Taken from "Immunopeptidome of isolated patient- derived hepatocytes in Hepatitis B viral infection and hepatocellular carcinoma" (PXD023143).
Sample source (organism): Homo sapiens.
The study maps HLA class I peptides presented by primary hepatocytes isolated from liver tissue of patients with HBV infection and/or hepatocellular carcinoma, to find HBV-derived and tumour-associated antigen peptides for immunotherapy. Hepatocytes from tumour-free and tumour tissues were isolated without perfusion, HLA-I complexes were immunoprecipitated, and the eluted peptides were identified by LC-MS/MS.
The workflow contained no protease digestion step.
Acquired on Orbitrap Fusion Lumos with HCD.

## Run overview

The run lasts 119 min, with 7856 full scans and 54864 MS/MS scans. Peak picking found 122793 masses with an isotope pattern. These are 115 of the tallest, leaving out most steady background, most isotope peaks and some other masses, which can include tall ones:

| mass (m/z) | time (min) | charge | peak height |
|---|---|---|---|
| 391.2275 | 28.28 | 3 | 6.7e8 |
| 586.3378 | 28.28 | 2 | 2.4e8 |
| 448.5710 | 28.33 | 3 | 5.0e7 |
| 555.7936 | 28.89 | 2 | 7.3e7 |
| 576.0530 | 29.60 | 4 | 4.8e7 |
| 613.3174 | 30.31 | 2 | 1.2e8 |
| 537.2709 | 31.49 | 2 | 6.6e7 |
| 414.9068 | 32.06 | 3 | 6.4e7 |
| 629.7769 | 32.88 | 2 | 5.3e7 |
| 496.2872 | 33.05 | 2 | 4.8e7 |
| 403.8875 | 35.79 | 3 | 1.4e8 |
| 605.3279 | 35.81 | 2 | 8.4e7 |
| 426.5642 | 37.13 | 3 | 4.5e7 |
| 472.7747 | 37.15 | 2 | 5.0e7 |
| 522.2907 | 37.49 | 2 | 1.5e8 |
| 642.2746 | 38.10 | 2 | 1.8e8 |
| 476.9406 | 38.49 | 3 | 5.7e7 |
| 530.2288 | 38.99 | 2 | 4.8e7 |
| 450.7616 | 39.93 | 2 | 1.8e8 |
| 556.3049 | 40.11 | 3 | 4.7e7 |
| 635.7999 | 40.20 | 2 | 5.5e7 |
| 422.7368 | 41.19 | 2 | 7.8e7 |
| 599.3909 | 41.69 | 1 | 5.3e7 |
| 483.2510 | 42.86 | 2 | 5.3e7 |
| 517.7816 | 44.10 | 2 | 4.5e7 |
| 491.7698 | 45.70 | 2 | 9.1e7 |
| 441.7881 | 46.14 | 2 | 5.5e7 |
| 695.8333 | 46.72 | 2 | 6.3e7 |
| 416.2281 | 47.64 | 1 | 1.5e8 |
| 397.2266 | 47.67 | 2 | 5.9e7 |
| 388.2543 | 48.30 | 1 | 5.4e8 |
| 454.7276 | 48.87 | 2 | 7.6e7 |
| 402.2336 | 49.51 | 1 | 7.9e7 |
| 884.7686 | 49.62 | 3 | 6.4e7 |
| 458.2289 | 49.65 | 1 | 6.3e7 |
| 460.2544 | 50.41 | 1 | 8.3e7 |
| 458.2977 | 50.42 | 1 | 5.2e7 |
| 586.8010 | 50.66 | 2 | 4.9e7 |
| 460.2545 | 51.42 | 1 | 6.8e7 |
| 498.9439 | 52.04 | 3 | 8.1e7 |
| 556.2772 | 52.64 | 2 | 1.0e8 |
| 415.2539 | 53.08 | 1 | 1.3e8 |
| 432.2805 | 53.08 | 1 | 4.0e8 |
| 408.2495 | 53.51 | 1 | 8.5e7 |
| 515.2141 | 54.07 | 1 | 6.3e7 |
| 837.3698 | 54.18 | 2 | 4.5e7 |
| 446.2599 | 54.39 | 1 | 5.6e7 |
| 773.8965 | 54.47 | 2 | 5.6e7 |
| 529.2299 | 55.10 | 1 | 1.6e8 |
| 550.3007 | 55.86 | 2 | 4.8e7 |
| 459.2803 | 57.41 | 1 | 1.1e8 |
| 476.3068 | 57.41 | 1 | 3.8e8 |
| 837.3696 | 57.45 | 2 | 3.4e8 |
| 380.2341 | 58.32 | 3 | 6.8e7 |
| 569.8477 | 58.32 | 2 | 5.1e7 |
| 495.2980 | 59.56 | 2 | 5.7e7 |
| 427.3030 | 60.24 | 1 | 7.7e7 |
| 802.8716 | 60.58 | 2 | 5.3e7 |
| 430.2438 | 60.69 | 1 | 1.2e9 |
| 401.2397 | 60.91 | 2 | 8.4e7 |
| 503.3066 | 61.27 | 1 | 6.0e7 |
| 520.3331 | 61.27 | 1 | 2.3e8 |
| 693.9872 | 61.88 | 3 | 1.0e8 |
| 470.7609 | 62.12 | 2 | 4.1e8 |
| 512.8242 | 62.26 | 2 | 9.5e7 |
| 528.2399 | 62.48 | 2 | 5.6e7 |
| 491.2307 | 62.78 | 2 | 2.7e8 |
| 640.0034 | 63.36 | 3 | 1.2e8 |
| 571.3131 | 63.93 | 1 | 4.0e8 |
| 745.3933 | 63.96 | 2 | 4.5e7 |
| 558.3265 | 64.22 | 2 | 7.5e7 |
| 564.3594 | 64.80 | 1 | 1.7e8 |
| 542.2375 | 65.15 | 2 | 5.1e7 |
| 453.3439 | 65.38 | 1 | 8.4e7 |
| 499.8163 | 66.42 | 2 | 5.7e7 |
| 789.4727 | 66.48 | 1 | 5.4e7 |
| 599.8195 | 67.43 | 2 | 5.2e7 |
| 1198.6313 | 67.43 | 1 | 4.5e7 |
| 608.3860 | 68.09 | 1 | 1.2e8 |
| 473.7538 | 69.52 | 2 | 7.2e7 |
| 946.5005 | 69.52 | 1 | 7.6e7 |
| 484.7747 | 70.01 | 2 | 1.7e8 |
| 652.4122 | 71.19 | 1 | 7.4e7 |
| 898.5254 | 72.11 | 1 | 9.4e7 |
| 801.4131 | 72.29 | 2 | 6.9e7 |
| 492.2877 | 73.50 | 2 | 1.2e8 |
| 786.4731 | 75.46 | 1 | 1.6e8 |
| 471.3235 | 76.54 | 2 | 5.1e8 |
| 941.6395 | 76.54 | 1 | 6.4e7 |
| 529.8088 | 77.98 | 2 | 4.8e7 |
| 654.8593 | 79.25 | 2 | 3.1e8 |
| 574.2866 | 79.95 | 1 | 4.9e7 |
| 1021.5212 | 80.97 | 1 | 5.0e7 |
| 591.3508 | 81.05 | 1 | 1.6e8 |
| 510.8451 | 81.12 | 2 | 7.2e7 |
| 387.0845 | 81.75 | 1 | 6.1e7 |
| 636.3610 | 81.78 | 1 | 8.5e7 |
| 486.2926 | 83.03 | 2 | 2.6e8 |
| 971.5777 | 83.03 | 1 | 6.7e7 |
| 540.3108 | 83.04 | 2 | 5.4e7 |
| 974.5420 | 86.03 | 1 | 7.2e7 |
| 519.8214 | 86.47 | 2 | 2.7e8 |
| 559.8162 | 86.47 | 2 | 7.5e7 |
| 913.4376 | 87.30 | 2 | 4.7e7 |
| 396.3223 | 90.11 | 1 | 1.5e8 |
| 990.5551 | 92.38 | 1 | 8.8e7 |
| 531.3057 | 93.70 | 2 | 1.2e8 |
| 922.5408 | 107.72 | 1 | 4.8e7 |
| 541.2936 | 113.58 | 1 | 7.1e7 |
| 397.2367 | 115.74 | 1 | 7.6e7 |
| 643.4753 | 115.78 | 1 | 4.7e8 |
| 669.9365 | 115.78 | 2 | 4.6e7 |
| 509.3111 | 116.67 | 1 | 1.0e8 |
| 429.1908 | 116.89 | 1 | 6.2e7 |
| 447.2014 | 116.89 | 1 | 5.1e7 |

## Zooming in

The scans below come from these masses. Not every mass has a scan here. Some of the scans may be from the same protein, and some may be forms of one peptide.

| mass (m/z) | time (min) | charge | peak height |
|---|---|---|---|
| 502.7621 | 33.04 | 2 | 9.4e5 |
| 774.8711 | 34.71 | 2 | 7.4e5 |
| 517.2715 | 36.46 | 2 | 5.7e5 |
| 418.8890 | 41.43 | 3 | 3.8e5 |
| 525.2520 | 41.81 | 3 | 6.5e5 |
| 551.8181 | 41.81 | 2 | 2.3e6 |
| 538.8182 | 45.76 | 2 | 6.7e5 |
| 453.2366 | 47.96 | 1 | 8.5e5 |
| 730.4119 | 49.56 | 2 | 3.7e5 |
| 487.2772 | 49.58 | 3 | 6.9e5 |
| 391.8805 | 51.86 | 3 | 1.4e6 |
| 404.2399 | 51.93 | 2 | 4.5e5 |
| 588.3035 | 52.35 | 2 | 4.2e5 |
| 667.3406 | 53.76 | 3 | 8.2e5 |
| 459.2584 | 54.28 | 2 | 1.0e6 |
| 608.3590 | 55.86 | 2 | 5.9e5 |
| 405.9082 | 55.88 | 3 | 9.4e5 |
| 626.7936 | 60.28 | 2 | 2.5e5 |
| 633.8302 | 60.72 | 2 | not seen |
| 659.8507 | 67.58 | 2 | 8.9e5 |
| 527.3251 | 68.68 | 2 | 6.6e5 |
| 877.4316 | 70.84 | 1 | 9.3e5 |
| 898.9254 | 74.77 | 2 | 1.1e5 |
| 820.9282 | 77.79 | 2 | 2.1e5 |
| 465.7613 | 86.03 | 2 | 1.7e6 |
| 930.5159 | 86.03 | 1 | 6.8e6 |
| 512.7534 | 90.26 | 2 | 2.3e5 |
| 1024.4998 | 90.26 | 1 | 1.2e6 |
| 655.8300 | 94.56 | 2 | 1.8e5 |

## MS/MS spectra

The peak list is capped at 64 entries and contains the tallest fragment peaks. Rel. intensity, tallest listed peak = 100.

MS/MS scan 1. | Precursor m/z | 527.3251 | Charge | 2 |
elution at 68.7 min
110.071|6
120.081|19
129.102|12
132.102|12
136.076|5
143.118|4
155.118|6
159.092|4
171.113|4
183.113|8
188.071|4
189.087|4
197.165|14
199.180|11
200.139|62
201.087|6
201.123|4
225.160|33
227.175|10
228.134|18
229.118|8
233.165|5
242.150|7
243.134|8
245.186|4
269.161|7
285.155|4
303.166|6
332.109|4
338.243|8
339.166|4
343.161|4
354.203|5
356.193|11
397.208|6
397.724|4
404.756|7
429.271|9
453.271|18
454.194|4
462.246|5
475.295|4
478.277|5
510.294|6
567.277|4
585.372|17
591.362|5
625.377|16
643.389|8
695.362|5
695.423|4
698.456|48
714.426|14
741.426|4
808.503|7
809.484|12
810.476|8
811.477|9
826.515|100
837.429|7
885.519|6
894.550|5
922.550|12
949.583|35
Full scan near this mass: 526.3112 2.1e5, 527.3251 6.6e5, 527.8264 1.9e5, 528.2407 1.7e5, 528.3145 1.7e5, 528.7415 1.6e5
Marked peaks: y1 +I (132.102), y2 +L (245.186), y4 +PS (429.271), y5 +R (585.372), y6 +L (698.456), y7 +Q (826.515), b2 +NL (228.134), b3 +Q (356.193), b5 +LR (625.377), b8 +PSL (922.550), y2-H2O (227.175), y7-H2O (808.503), y7-NH3 (809.484), y7-H2O++ (404.756), b3-NH3 (339.166), a2 (200.139), a8 (894.550), internal-SL-H2O (183.113), internal-SL (201.123), internal-LQ (242.150)
Peptide candidates:
* NLQLRPSLI: 99%
Source protein: Glutathione S-transferase kappa 1 (GSTK1, Q9Y2Q3)

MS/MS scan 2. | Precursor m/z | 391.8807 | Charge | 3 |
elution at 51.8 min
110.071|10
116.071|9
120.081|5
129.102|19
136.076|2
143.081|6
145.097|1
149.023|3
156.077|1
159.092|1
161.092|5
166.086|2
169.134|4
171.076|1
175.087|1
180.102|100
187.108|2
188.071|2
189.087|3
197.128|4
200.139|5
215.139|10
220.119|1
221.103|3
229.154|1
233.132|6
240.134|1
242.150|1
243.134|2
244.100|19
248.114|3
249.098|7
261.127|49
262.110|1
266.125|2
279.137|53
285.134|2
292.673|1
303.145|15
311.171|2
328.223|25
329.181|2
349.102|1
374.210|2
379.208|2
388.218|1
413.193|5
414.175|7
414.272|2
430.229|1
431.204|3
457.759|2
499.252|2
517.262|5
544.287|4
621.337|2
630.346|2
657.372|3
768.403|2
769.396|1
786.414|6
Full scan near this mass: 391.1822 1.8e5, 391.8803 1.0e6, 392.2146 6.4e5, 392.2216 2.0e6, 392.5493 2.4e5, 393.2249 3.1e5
Marked peaks: y1 +F (166.086), y2 +H (303.145), y3 +Q (431.204), y4 +I (544.287), y5 +I (657.372), y6 +E (786.414), y7++ +K (457.759), b2 +ST (189.087), b4 +AK (388.218), b5 +E (517.262), b6 +I (630.346), y2-H2O (285.134), y3-H2O (413.193), y3-NH3 (414.175), y6-H2O (768.403), b2-H2O (171.076), b5-H2O (499.252), a2 (161.092), imm. H (110.071), imm. F (120.081)
Peptide candidates:
* STAKEIIQHF: 99%
Source protein: tRNA (cytidine(32)/guanosine(34)-2'-O)-methyltransferase (FTSJ1, Q9UET6)

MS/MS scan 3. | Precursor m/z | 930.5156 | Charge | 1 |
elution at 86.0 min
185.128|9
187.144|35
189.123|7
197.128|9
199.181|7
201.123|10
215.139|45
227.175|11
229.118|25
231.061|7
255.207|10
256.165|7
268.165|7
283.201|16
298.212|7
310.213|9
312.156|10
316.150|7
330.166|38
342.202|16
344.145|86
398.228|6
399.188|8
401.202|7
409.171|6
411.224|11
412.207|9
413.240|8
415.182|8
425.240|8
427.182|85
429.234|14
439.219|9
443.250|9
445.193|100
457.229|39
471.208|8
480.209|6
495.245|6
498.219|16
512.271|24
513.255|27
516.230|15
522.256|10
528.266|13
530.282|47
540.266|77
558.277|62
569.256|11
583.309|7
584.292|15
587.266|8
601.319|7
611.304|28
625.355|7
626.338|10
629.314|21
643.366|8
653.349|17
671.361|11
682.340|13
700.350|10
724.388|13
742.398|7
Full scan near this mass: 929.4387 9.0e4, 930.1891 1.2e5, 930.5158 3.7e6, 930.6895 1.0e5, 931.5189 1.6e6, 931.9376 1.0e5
Marked peaks: y2 +AV (189.123), b2 +TL (215.139), b3 +D (330.166), b4 +D (445.193), b5 +L (558.277), b6 +I (671.361), b7 +A (742.398), b4-H2O (427.182), b5-H2O (540.266), b6-H2O (653.349), b7-H2O (724.388), a2 (187.144), a5 (530.282), a6 (643.366), internal-IA (185.128), internal-LI-CO (199.181), internal-LD-CO (201.123), internal-LI (227.175), internal-LD (229.118), internal-DD (231.061), internal-IAA (256.165), internal-LIA (298.212), internal-DLI (342.202), internal-LDD (344.145), internal-DLIA (413.240), internal-LDDL (457.229)
Peptide candidates:
* TLDDLIAAV: 99%
Source protein: Ankyrin repeat and KH domain-containing protein 1 (ANKHD1, Q8IWZ3)

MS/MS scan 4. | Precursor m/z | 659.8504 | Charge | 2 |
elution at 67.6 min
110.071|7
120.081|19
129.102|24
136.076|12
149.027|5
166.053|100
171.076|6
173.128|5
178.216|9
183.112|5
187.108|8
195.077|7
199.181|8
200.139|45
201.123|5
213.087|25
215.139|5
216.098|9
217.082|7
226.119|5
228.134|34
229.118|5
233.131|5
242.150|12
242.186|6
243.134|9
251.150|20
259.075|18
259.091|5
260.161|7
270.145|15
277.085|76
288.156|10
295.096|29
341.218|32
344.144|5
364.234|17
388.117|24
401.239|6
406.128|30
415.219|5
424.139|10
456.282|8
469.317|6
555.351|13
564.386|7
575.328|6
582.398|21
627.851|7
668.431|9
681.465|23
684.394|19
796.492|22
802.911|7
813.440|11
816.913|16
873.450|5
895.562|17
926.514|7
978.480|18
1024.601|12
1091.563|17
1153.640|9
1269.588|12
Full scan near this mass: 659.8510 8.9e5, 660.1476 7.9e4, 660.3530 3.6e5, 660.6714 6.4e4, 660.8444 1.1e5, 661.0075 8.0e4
Marked peaks: y1 +M(+15.99) (166.053), y2 +E (295.096), y3 +E (424.139), y8 (978.480), y9 +I (1091.563), b2 +NL (228.134), b3 +I (341.218), b4 +K (469.317), b5 +L (582.398), b6 +V (681.465), b7 +D (796.492), b8 +V (895.562), b9 +E (1024.601), b10 +E (1153.640), y2-H2O (277.085), y3-H2O (406.128), b5-H2O (564.386), a2 (200.139), precursor-CH4SO++ (627.851), internal-VE-CO (201.123), internal-VE (229.118), internal-IK (242.186), internal-EE (259.091), internal-DVE (344.144), internal-KLVD (456.282)
Peptide candidates:
* NLIKLVDVEEM(+15.99): 99%
Source protein: Long-chain-fatty-acid--CoA ligase 1 (ACSL1, P33121)

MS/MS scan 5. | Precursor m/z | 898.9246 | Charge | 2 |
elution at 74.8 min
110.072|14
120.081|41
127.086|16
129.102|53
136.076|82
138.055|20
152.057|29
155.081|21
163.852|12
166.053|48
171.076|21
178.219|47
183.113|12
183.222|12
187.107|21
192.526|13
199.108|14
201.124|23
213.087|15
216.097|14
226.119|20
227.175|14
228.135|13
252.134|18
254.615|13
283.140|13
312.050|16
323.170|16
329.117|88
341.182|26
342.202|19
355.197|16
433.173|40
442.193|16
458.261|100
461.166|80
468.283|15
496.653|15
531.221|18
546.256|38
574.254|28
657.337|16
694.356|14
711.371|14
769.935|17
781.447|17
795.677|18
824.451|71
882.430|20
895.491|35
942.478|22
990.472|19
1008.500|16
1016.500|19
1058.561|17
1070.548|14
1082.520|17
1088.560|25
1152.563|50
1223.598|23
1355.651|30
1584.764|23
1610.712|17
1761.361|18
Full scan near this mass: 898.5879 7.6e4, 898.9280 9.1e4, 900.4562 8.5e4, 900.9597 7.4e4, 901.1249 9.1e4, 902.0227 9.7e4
Marked peaks: y1 +M(+15.99) (166.053), y2 +Y (329.117), y9 (1152.563), y10 +A (1223.598), b4 (461.166), b5 +I (574.254), b12 (1355.651), y9-CH4SO (1088.560), a4 (433.173), a5 (546.256), internal-PEK (355.197), internal-PEKI (468.283), internal-PEKIEN (711.371), imm. Y (136.076)
Peptide candidates:
* (-17.03)-QGEYIAPEKIENIYM(+15.99): 90%
Source protein: Long-chain-fatty-acid--CoA ligase 1 (ACSL1, P33121)

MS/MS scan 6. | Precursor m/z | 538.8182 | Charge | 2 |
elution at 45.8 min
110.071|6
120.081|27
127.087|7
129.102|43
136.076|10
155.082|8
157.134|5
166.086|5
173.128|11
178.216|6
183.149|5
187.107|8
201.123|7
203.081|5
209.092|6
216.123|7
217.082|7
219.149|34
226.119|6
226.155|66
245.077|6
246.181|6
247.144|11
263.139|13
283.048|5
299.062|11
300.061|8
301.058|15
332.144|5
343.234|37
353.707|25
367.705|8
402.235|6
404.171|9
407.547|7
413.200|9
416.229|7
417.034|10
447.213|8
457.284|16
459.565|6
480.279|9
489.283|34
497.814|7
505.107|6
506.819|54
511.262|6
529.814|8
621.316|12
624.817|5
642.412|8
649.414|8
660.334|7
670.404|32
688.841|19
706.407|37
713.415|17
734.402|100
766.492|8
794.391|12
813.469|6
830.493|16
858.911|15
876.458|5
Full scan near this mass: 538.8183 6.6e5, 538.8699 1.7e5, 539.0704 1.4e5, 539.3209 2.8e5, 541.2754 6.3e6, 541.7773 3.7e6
Marked peaks: y2 +KV (246.181), y3 +P (343.234), y7 (830.493), b2 +FV (247.144), b5 +ARM(+15.99) (621.316), b6 +I (734.402), b6++ (367.705), b7++ +P (416.229), b8++ +K (480.279), y7-CH4SO (766.492), y7-NH3 (813.469), b6-CH4SO (670.404), a2 (219.149), a6 (706.407), precursor-CH4SO++ (506.819), precursor-H2O++ (529.814), imm. F (120.081)
Peptide candidates:
* FVARM(+15.99)IPKV: 98%
Source protein: Multifunctional methyltransferase subunit TRM112-like protein (TRMT112, Q9UI30)

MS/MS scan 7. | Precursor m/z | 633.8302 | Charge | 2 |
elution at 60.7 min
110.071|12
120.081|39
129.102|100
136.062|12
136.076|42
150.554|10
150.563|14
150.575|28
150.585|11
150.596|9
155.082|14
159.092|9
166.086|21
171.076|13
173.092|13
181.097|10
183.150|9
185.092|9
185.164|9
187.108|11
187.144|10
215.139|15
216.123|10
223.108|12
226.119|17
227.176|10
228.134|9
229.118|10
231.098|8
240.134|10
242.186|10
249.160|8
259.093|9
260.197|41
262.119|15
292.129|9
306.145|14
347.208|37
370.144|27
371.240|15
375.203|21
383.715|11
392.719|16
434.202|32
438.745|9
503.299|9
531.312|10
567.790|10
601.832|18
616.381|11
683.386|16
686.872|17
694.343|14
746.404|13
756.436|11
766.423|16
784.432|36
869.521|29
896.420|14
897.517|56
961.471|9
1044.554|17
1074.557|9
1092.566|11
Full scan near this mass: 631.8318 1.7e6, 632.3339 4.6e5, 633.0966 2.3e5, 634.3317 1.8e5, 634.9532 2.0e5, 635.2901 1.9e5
Marked peaks: y1 +F (166.086), y2 +G (223.108), y3 +M(+15.99) (370.144), y8 (896.420), b3 +RTL (371.240), b6 +PTN (683.386), b7 +T (784.432), b7++ (392.719), b8 +L (897.517), b9 +M(+15.99) (1044.554), y3-CH4SO (306.145), b7-H2O (766.423), b7-H2O++ (383.715), a7 (756.436), a8 (869.521), precursor-CH4SO++ (601.832), imm. F (120.081)
Peptide candidates:
* RTLPTNTLM(+15.99)GF: 99%
Source protein: Long-chain-fatty-acid--CoA ligase 1 (ACSL1, P33121)

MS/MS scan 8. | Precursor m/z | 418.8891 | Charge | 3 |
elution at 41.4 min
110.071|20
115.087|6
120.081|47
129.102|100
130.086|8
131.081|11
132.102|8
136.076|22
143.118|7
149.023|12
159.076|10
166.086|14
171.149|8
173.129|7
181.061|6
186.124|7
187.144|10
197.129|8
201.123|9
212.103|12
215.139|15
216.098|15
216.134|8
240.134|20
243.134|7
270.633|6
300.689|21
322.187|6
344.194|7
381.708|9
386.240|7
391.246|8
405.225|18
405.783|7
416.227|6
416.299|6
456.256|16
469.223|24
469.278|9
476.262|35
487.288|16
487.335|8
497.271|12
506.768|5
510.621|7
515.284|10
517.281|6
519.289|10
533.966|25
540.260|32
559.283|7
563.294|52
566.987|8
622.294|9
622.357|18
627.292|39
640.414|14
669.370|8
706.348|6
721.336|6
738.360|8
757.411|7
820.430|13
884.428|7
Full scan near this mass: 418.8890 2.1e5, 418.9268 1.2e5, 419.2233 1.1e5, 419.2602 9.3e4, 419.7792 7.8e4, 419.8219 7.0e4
Marked peaks: y1 +F (166.086), y2 +R (322.187), y3 +M(+15.99) (469.223), y4 +A (540.260), y4++ (270.633), y5 +S (627.292), y8 +GSL (884.428), y9++ +K (506.768), b2 +LE (243.134), b5 +KGS (515.284), y3-CH4SO (405.225), y4-CH4SO (476.262), y5-CH4SO (563.294), y8-CH4SO (820.430), b5-H2O (497.271), a2 (215.139), a5 (487.288), internal-KGSL (386.240), imm. F (120.081)
Peptide candidates:
* LEKGSLSAM(+15.99)RF: 99%
Source protein: Glutathione S-transferase kappa 1 (GSTK1, Q9Y2Q3)

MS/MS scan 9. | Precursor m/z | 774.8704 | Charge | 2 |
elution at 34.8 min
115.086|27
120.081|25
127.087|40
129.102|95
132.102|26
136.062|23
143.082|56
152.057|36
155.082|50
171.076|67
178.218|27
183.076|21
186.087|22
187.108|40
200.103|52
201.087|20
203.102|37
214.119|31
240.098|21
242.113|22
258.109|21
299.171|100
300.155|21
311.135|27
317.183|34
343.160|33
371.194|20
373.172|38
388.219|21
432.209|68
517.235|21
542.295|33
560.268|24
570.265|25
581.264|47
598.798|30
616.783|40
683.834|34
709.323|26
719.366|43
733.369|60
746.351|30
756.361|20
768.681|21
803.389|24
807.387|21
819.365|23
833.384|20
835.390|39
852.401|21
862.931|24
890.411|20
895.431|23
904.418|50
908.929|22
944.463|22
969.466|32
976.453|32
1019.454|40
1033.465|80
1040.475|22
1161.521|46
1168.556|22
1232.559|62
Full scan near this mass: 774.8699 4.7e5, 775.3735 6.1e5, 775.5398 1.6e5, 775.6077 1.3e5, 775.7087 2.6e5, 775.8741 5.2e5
Marked peaks: y1 +L (132.102), y3 +QG (317.183), y4 +A (388.219), y8 (803.389), b2 +AA (143.082), b3 +A (214.119), b4 +E (343.160), b6 +KA (542.295), b8 +GM(+15.99) (746.351), b9 +S (833.384), b10 +A (904.418), b11 +E (1033.465), b11++ (517.235), b12 +Q (1161.521), b12++ (581.264), b13 +A (1232.559), b13++ (616.783), b15++ +QG (709.323), y3-H2O (299.171), y3-NH3 (300.155), y4-NH3 (371.194), b11-CH4SO (969.466), b13-CH4SO (1168.556), a2 (115.086)
Peptide candidates:
* AAAEKAGM(+15.99)SAEQAQGL: 99%
Source protein: Glutathione S-transferase kappa 1 (GSTK1, Q9Y2Q3)

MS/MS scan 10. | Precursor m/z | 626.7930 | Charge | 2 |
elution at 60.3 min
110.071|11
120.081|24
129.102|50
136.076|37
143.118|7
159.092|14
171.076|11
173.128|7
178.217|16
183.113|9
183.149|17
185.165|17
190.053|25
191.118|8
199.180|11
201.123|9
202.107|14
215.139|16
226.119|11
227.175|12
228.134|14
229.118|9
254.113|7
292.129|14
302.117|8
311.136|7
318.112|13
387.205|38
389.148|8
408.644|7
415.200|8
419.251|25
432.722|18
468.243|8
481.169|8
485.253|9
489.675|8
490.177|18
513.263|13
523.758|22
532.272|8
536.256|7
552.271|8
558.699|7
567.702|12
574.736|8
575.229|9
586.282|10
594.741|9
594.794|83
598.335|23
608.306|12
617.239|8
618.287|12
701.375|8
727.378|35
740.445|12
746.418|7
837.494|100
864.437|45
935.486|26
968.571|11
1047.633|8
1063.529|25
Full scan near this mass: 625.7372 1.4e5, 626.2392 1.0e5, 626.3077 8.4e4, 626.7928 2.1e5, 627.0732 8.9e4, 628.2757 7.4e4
Marked peaks: y3 +FRY (485.253), y4 +L (598.335), y5 +E (727.378), y6 +H (864.437), y6++ (432.722), y7++ +A (468.243), y8 +Q (1063.529), y8++ (532.272), b1 +(+42.01)-M(+15.99) (190.053), b2 +Q (318.112), b3 +A (389.148), b8++ (536.256), y8-NH3++ (523.758), b2-CH4SO (254.113), precursor-CH4SO++ (594.794), imm. H (110.071), imm. F (120.081), imm. Y (136.076)
Peptide candidates:
* (+42.01)-M(+15.99)QAHELFRY: 99%
Source protein: Long-chain-fatty-acid--CoA ligase 1 (ACSL1, P33121)

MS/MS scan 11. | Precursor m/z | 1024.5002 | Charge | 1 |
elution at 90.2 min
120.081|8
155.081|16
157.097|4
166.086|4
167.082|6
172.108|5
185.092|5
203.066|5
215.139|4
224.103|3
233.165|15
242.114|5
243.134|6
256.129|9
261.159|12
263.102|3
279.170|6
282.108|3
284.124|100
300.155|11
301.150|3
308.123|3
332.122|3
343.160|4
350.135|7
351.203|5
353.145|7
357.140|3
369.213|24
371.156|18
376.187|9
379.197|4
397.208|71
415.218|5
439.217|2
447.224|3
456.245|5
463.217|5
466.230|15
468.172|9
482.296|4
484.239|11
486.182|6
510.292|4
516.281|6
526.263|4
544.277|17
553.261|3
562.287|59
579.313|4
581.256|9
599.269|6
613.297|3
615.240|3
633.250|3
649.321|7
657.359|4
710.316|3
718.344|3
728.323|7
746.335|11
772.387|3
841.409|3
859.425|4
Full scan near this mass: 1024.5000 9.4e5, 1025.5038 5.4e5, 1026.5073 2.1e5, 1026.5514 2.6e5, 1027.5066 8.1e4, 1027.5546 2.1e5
Marked peaks: y1 +F (166.086), y2 +L (279.170), y5 +PGE (562.287), y6 +S (649.321), b2 +LF (261.159), b3 +D (376.187), b4 +S (463.217), b7 +PGE (746.335), b8 +L (859.425), y4-H2O (447.224), y5-H2O (544.277), b7-H2O (728.323), b8-H2O (841.409), a2 (233.165), a7 (718.344), internal-SPG-H2O (224.103), internal-SPG (242.114), internal-PGE (284.124), internal-GEL (300.155), internal-FDS-H2O (332.122), internal-FDS (350.135), internal-DSPG (357.140), internal-SPGE (371.156), internal-PGEL (397.208), imm. F (120.081)
Peptide candidates:
* LFDSPGELF: 99%
Source protein: Dysferlin (DYSF, O75923)

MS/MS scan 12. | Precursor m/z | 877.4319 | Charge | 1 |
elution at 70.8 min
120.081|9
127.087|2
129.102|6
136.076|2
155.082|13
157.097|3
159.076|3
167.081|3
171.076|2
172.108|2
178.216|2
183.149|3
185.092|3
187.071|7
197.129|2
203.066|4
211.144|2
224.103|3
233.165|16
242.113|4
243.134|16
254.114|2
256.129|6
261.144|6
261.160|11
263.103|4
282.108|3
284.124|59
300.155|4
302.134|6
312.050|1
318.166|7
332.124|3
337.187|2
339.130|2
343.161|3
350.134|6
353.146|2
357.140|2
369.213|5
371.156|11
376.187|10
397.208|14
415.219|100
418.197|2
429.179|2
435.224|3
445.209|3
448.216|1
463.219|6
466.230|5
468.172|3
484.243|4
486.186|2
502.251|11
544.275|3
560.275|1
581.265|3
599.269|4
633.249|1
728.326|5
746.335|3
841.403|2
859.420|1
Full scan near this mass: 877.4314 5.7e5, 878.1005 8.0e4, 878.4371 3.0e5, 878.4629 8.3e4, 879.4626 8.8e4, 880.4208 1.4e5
Against scan 11, the neutral mass is about 147.07 Da lighter. Recurring here: that scan's b2, b3, b4 and b7. Moved by the same mass: scan 11's y5 to 415.219 (y4 here), y6 to 502.251 (y5 here).
Marked peaks: y2 +EL (261.144), y3 +G (318.166), y4 +P (415.219), y5 +S (502.251), b2 +LF (261.160), b3 +D (376.187), b4 +S (463.219), b5 +P (560.275), b7 +GE (746.335), y2-H2O (243.134), y3-H2O (300.155), y4-H2O (397.208), y5-H2O (484.243), y6-H2O (599.269), b4-H2O (445.209), b7-H2O (728.326), a2 (233.165), a4 (435.224), precursor-H2O (859.420), internal-PG-CO (127.087), internal-PG (155.082), internal-SP-CO (157.097), internal-GE-CO (159.076), internal-SP-H2O (167.081), internal-SP (185.092), internal-GE (187.071), internal-DS (203.066), internal-SPG-H2O (224.103), internal-SPG (242.113), internal-FD (263.103), internal-PGE (284.124), internal-FDS-H2O (332.124), internal-FDS (350.134), internal-DSPG (357.140), internal-SPGE (371.156), imm. F (120.081)
Peptide candidates:
* LFDSPGEL: 99%
Source protein: Dysferlin (DYSF, O75923)

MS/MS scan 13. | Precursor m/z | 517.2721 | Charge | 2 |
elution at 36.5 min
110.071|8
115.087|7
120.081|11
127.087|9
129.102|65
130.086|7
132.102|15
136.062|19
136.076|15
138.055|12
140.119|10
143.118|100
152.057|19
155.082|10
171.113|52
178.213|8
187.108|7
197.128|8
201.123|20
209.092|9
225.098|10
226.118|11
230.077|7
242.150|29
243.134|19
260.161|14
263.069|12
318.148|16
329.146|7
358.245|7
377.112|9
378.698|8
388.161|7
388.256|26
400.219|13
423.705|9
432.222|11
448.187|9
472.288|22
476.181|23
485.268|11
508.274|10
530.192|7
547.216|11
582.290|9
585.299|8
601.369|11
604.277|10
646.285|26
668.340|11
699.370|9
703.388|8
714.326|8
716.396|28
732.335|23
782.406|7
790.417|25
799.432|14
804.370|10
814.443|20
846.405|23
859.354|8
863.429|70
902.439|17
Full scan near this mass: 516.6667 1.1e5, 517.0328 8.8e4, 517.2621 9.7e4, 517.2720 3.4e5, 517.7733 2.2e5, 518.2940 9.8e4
Marked peaks: y1 +I (132.102), y2 +Q (260.161), y3 +K (388.256), y5 +NV (601.369), y6 +D (716.396), y7 +M(+15.99) (863.429), y7++ (432.222), b2 +AV (171.113), b3 +M(+15.99) (318.148), b5 +DN (547.216), b6 +V (646.285), b8 +KQ (902.439), y2-H2O (242.150), y2-NH3 (243.134), y6-NH3 (699.370), y7-CH4SO (799.432), y7-NH3 (846.405), y7-CH4SO++ (400.219), y7-NH3++ (423.705), b5-NH3 (530.192), b6-CH4SO (582.290), a2 (143.118), precursor-CH4SO++ (485.268), internal-DN (230.077), internal-M(+15.99)D (263.069), internal-DNV (329.146), internal-M(+15.99)DN (377.112), internal-VM(+15.99)DN (476.181)
Peptide candidates:
* AVM(+15.99)DNVKQI: 99%
Source protein: Dysferlin (DYSF, O75923)

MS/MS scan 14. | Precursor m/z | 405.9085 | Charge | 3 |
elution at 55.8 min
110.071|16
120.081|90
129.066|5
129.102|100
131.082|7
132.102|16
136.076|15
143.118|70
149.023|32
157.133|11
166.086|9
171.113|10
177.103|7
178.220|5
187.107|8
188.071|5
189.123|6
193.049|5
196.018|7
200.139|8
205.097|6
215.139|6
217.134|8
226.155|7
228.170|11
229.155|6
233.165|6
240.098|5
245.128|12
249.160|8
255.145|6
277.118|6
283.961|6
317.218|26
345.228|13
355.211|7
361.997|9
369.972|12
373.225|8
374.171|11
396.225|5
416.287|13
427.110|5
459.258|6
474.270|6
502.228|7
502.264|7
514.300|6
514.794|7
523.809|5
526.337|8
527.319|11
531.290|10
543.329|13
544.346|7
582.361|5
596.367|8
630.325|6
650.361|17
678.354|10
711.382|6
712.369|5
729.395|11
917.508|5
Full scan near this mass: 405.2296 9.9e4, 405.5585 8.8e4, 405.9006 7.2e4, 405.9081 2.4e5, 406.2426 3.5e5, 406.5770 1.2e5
Marked peaks: y1 +I (132.102), y2 +G (189.123), y3 +K (317.218), y4 +V (416.287), y5 +Q (544.346), y8 +PFE (917.508), y8++ (459.258), b2 +GL (171.113), b5 +KPF (543.329), b9++ (514.300), y5-NH3 (527.319), y9-NH3++ (514.794), a2 (143.118), internal-KPF (373.225), internal-PFE (374.171), internal-PFEQ (502.228), internal-KPFE (502.264), internal-PFEQVK (729.395), imm. F (120.081)
Peptide candidates:
* GLKPFEQVKGI: 99%
Source protein: Long-chain-fatty-acid--CoA ligase 1 (ACSL1, P33121)

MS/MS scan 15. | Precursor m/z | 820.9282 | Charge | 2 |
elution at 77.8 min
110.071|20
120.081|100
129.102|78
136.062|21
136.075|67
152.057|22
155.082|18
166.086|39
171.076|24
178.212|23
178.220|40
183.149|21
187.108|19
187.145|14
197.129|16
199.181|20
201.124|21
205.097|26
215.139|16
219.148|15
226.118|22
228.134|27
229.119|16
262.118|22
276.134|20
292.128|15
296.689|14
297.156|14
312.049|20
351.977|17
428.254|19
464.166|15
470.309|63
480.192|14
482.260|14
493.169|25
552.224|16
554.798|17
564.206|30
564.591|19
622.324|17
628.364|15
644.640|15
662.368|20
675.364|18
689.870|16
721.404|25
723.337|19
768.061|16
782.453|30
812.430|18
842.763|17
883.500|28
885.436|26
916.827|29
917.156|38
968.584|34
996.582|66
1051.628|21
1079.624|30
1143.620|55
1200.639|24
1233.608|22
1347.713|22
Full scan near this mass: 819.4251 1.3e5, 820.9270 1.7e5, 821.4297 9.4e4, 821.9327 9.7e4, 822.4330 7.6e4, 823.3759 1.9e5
Marked peaks: y1 +F (166.086), b4 (470.309), b7 +PTN (782.453), b8 +T (883.500), b9 +L (996.582), b10 +M(+15.99) (1143.620), b11 +G (1200.639), b12 +F (1347.713), y3-H2O (276.134), b10-CH4SO (1079.624), a9 (968.584), internal-GFG (262.118), imm. F (120.081)
Peptide candidates:
* VRTLPTNTLM(+15.99)GFGAF: 99%
Source protein: Long-chain-fatty-acid--CoA ligase 1 (ACSL1, P33121)

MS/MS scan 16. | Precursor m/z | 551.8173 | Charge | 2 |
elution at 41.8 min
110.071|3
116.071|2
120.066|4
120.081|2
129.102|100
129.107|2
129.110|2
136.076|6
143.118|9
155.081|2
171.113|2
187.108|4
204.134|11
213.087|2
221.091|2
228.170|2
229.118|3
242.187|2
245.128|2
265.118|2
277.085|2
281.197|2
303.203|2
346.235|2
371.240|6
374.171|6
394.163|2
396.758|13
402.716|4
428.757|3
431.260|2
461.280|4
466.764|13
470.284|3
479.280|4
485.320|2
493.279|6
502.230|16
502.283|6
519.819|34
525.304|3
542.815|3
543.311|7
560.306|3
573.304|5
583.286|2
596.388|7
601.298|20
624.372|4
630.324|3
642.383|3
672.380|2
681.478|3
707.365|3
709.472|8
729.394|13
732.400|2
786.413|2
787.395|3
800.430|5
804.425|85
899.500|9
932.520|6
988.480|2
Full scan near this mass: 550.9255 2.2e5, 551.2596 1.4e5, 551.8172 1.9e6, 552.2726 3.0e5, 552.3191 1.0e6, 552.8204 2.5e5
Against scan 14, this peptide measures about 113.08 Da lighter. The peaks in common include that scan's b2. Shifted by that mass, divided by the ion's charge: that scan's y3 to 204.134 (y2 here), y4 to 303.203 (y3 here), y5 to 431.260 (y4 here), y8 to 804.425 (y7 here), y8++ to 402.716 (y7++ here).
Marked peaks: y2 +KG (204.134), y3 +V (303.203), y4 +Q (431.260), y5 +E (560.306), y7 +PF (804.425), y7++ (402.716), y8 +K (932.520), y8++ (466.764), b2 +GL (171.113), b7 (800.430), b8 +V (899.500), y2-NH3 (187.108), y7-H2O (786.413), y7-NH3 (787.395), b3-H2O (281.197), a2 (143.118), precursor-H2O++ (542.815), internal-PFE (374.171), internal-PFEQ (502.230), internal-PFEQV (601.298), internal-PFEQVK (729.394), imm. F (120.081)
Peptide candidates:
* GLKPFEQVKG: 99%
Source protein: Long-chain-fatty-acid--CoA ligase 1 (ACSL1, P33121)

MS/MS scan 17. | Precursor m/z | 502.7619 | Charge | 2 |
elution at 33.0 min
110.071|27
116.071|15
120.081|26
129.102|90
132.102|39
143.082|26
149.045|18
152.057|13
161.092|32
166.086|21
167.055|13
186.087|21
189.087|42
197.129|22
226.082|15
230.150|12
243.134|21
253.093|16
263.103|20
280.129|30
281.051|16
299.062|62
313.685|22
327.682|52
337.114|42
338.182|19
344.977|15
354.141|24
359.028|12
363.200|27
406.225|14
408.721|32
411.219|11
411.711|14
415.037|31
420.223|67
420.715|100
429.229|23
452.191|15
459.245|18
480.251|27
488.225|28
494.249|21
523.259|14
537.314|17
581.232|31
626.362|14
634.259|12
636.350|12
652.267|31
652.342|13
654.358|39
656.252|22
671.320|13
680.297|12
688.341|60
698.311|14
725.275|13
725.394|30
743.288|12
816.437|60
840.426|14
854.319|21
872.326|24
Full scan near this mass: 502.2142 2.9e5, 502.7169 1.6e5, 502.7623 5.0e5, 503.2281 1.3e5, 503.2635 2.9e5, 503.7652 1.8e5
Marked peaks: y1 +F (166.086), y2 +N (280.129), y4 +HA (488.225), y6 +SI (688.341), y7 +K (816.437), y7++ (408.721), y8++ +T (459.245), b2 +ST (189.087), b6 (654.358), b6++ (327.682), b7 +A (725.394), b7++ (363.200), b8++ +N (420.223), y2-NH3 (263.103), y6-NH3 (671.320), b6-H2O (636.350), b8-H2O++ (411.219), b8-NH3++ (411.711), a2 (161.092), a6 (626.362), precursor-NH3++ (494.249), internal-AN (186.087), internal-TK (230.150), internal-SIH (338.182), imm. H (110.071), imm. F (120.081)
Peptide candidates:
* STKSIHANF: 99%
Source protein: Ankyrin repeat and KH domain-containing protein 1 (ANKHD1, Q8IWZ3)

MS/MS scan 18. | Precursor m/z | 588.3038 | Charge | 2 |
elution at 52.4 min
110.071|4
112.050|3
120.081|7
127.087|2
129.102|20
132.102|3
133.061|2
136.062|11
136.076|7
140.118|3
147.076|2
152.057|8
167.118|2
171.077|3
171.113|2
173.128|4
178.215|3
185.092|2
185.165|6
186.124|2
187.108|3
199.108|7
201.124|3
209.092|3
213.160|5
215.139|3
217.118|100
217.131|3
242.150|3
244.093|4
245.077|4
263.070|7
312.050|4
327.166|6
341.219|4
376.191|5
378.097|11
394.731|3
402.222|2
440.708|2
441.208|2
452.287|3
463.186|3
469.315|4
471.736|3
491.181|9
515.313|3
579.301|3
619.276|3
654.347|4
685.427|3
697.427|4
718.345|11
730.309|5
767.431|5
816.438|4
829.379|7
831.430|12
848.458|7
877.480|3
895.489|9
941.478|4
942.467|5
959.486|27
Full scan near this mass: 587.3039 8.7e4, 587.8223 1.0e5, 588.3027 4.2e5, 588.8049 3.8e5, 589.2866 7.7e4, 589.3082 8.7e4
Marked peaks: y2 +PT (217.118), y6 (685.427), b2 +M(+15.99)D (263.070), b3 +D (378.097), b4 +L (491.181), b5 +K (619.276), b6 +V (718.345), b7 +L (831.430), b8 +Q (959.486), y2-H2O (199.108), y3-H2O (327.166), b6-CH4SO (654.347), b7-CH4SO (767.431), b8-CH4SO (895.489), b8-H2O (941.478), b8-NH3 (942.467), b8-NH3++ (471.736), a4 (463.186), precursor-H2O++ (579.301), internal-VL-CO (185.165), internal-VL (213.160), internal-LQ (242.150), internal-VLQ (341.219), internal-KVLQ (469.315)
Peptide candidates:
* M(+15.99)DDLKVLQPT: 99%
Source protein: Long-chain-fatty-acid--CoA ligase 1 (ACSL1, P33121)

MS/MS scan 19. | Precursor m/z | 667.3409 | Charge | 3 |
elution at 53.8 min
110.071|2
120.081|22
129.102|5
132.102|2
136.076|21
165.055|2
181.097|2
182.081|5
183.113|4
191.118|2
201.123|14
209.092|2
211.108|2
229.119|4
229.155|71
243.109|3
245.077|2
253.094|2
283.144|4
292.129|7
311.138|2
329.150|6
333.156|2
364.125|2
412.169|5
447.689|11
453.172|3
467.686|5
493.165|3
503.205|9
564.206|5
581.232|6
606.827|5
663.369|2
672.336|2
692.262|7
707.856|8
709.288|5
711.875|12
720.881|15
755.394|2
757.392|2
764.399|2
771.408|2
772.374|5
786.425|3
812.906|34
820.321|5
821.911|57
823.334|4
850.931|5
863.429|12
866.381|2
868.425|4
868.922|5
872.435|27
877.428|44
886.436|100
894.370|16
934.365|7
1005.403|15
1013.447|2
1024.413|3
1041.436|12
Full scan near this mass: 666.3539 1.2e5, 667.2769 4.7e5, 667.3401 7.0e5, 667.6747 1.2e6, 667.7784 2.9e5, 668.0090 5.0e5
Marked peaks: y1 +L (132.102), y2 +P (229.155), y17++ (850.931), b2 +EV (229.119), b13++ (606.827), b14++ +L (663.369), b15++ +D (720.881), b16++ +S (764.399), b17++ +D (821.911), b18++ +E (886.436), b2-H2O (211.108), b15-H2O++ (711.875), b16-H2O++ (755.394), b17-H2O++ (812.906), b18-H2O++ (877.428), a2 (201.123), internal-DE (245.077)
Peptide candidates:
* EVAGSGGARRSALLDSDEPL: 90%
Source protein: Long-chain-fatty-acid--CoA ligase 1 (ACSL1, P33121)

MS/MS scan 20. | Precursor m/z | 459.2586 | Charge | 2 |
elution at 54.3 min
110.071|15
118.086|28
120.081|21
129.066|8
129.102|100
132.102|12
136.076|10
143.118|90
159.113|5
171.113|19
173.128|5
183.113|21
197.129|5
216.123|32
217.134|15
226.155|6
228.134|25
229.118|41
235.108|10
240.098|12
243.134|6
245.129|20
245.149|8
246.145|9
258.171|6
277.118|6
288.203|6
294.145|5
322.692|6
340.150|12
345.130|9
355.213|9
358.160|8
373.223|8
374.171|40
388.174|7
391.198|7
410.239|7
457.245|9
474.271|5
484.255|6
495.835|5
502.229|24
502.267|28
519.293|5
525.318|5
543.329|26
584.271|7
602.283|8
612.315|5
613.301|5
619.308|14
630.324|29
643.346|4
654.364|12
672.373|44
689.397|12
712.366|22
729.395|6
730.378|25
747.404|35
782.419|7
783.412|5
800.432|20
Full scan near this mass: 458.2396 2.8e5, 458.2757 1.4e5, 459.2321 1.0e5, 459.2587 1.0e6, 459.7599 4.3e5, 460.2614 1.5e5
Relative to scan 16, the neutral mass is about 185.12 Da lighter. The peaks in common include scan 16's b2 and b7. Moved by the same mass: scan 16's y3 to 118.086 (y1 here), y4 to 246.145 (y2 here), y7 to 619.308 (y5 here), y8 to 747.404 (y6 here).
Marked peaks: y1 +V (118.086), y2 +Q (246.145), y5 +PFE (619.308), y6 +K (747.404), b2 +GL (171.113), b5 +KPF (543.329), b6 +E (672.373), b7 +Q (800.432), y2-H2O (228.134), y2-NH3 (229.118), y3-NH3 (358.160), y5-NH3 (602.283), y6-H2O (729.395), y6-NH3 (730.378), b5-H2O (525.318), b6-H2O (654.364), b7-H2O (782.419), a2 (143.118), internal-PF-CO (217.134), internal-KP (226.155), internal-PF (245.129), internal-FE (277.118), internal-KPF (373.223), internal-PFE (374.171), internal-PFEQ (502.229), internal-KPFE (502.267), imm. F (120.081)
Peptide candidates:
* GLKPFEQV: 99%
Source protein: Long-chain-fatty-acid--CoA ligase 1 (ACSL1, P33121)

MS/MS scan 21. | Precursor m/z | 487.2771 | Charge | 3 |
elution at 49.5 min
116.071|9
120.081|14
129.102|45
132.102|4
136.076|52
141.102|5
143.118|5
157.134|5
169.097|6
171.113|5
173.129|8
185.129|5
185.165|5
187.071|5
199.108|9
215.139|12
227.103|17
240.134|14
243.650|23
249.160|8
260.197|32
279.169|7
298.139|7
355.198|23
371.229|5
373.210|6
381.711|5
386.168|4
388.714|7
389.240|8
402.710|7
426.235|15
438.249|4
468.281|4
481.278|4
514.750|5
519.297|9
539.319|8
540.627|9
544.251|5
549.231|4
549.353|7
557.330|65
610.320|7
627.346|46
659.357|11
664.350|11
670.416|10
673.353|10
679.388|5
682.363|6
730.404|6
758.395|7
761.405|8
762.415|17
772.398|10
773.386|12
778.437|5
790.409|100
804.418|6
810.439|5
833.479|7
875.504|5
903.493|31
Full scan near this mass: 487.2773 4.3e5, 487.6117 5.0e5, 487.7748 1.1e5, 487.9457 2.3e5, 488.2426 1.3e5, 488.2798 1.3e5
Marked peaks: y1 +I (132.102), y2 +K (260.197), y3 +E (389.240), y4++ +P (243.650), y5 +A (557.330), y5++ (279.169), y6 +I (670.416), y7 +Y (833.479), b6 (627.346), b7 +Y (790.409), b8 +I (903.493), y3-H2O (371.229), y4-H2O (468.281), y5-H2O (539.319), b6-NH3 (610.320), b7-H2O (772.398), b7-NH3 (773.386), a7 (762.415), a8 (875.504), precursor-H2O+++ (481.278), internal-AP-CO (141.102), internal-LA-CO (157.134), internal-AP (169.097), internal-LA (185.129), internal-GE (187.071), internal-PE-CO (199.108), internal-PE (227.103), internal-APE (298.139), internal-PEK (355.198), internal-AQGE (386.168), internal-APEK (426.235), imm. Y (136.076)
Peptide candidates:
* KLAQGEYIAPEKI: 99%
Source protein: Long-chain-fatty-acid--CoA ligase 1 (ACSL1, P33121) (or a close relative)

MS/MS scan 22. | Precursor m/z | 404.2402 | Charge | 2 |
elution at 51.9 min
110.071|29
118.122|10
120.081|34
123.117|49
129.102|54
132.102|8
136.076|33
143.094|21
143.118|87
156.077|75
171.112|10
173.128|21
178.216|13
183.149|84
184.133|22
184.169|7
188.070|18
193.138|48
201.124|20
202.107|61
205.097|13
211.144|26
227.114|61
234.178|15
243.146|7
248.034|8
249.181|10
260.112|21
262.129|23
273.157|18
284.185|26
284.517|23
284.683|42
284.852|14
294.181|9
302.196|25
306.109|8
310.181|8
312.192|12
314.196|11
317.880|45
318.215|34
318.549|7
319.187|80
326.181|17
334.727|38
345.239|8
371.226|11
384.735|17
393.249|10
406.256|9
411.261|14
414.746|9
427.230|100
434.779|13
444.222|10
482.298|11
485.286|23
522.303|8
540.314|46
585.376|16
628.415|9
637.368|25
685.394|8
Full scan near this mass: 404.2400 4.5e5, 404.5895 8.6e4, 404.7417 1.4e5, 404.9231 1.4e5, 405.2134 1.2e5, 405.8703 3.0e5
Marked peaks: y1 +H (156.077), y2 +A (227.114), y3 +V (326.181), y4 +T (427.230), y5 +I (540.314), y6 +P (637.368), y6++ (319.187), b2 +GL (171.112), b5 +PIT (482.298), y5-H2O (522.303), y6-H2O++ (310.181), a2 (143.118), internal-PIT-H2O (294.181), internal-PIT (312.192), internal-PITV (411.261), imm. H (110.071)
Peptide candidates:
* GLPITVAH: 98%
Source protein: Glutathione S-transferase kappa 1 (GSTK1, Q9Y2Q3)

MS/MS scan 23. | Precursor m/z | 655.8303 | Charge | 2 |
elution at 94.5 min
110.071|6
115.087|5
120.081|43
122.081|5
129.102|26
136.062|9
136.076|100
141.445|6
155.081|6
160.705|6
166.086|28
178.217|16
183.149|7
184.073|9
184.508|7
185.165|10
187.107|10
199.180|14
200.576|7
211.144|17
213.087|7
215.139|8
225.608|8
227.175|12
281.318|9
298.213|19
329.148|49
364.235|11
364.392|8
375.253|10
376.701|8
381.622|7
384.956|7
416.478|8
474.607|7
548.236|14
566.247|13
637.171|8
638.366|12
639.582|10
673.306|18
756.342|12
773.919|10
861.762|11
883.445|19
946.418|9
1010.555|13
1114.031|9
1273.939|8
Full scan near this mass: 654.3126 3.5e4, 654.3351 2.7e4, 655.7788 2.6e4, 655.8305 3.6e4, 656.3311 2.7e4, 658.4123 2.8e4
Marked peaks: y1 +F (166.086), y2 +Y (329.148), y5 +PLV (638.366), b2 +LL (227.175), b6 (673.306), b8 +PL (883.445), a2 (199.180), internal-PL-CO (183.149), internal-PL (211.144), imm. F (120.081), imm. Y (136.076)
Peptide candidates:
* LLDSDEPLVYF: 99%
Source protein: Long-chain-fatty-acid--CoA ligase 1 (ACSL1, P33121)

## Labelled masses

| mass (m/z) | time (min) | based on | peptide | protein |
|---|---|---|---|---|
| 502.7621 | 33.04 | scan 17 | STKSIHANF | ANKHD1 |
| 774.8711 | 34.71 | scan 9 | AAAEKAGM(+15.99)SAEQAQGL | GSTK1 |
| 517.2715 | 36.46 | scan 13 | AVM(+15.99)DNVKQI | DYSF |
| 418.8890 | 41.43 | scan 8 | LEKGSLSAM(+15.99)RF | GSTK1 |
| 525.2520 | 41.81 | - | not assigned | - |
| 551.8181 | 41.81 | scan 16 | GLKPFEQVKG | ACSL1 |
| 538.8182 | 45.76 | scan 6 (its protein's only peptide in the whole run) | FVARM(+15.99)IPKV | TRMT112 (rests on one peptide) |
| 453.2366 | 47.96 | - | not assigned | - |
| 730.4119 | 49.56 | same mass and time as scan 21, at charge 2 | KLAQGEYIAPEKI | ACSL1 (or a close relative) |
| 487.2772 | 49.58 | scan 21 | KLAQGEYIAPEKI | ACSL1 (or a close relative) |
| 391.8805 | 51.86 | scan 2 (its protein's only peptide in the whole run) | STAKEIIQHF | FTSJ1 (rests on one peptide) |
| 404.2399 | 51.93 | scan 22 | GLPITVAH | GSTK1 |
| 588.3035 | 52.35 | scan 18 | M(+15.99)DDLKVLQPT | ACSL1 |
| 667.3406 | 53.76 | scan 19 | EVAGSGGARRSALLDSDEPL | ACSL1 |
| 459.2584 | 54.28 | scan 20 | GLKPFEQV | ACSL1 |
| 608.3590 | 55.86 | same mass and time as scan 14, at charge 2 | GLKPFEQVKGI | ACSL1 |
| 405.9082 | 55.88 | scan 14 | GLKPFEQVKGI | ACSL1 |
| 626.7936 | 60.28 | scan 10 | (+42.01)-M(+15.99)QAHELFRY | ACSL1 |
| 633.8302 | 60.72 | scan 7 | RTLPTNTLM(+15.99)GF | ACSL1 |
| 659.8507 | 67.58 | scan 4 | NLIKLVDVEEM(+15.99) | ACSL1 |
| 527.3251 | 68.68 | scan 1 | NLQLRPSLI | GSTK1 |
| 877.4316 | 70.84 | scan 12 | LFDSPGEL | DYSF |
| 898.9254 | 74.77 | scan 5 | (-17.03)-QGEYIAPEKIENIYM(+15.99) | ACSL1 |
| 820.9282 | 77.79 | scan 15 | VRTLPTNTLM(+15.99)GFGAF | ACSL1 |
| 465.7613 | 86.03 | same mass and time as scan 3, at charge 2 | TLDDLIAAV | ANKHD1 |
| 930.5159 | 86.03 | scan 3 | TLDDLIAAV | ANKHD1 |
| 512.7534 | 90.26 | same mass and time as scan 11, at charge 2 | LFDSPGELF | DYSF |
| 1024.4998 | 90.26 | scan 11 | LFDSPGELF | DYSF |
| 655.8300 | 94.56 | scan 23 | LLDSDEPLVYF | ACSL1 |

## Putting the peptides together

- Scans 1, 8, 9 and 22: 4 peptides of Glutathione S-transferase kappa 1 (GSTK1, Q9Y2Q3). These scans cover residues 36-44, 92-102, 140-155 and 182-189 of its 226 residues.
- Scans 3 and 17: 2 peptides of Ankyrin repeat and KH domain-containing protein 1 (ANKHD1, Q8IWZ3). These scans cover residues 995-1003 and 1784-1792 of its 2542 residues.
- Scans 4, 5, 7, 10, 14, 15, 16, 18, 19, 20, 21 and 23: 12 peptides of Long-chain-fatty-acid--CoA ligase 1 (ACSL1, P33121). These scans cover residues 1-9, 22-36, 63-85, 352-361, 487-497, 561-578 and 646-656 of its 698 residues. 1 of the peptides could also come from a close relative.
- Scans 11, 12 and 13: 3 peptides of Dysferlin (DYSF, O75923). These scans cover residues 270-278 and 397-405 of its 2080 residues.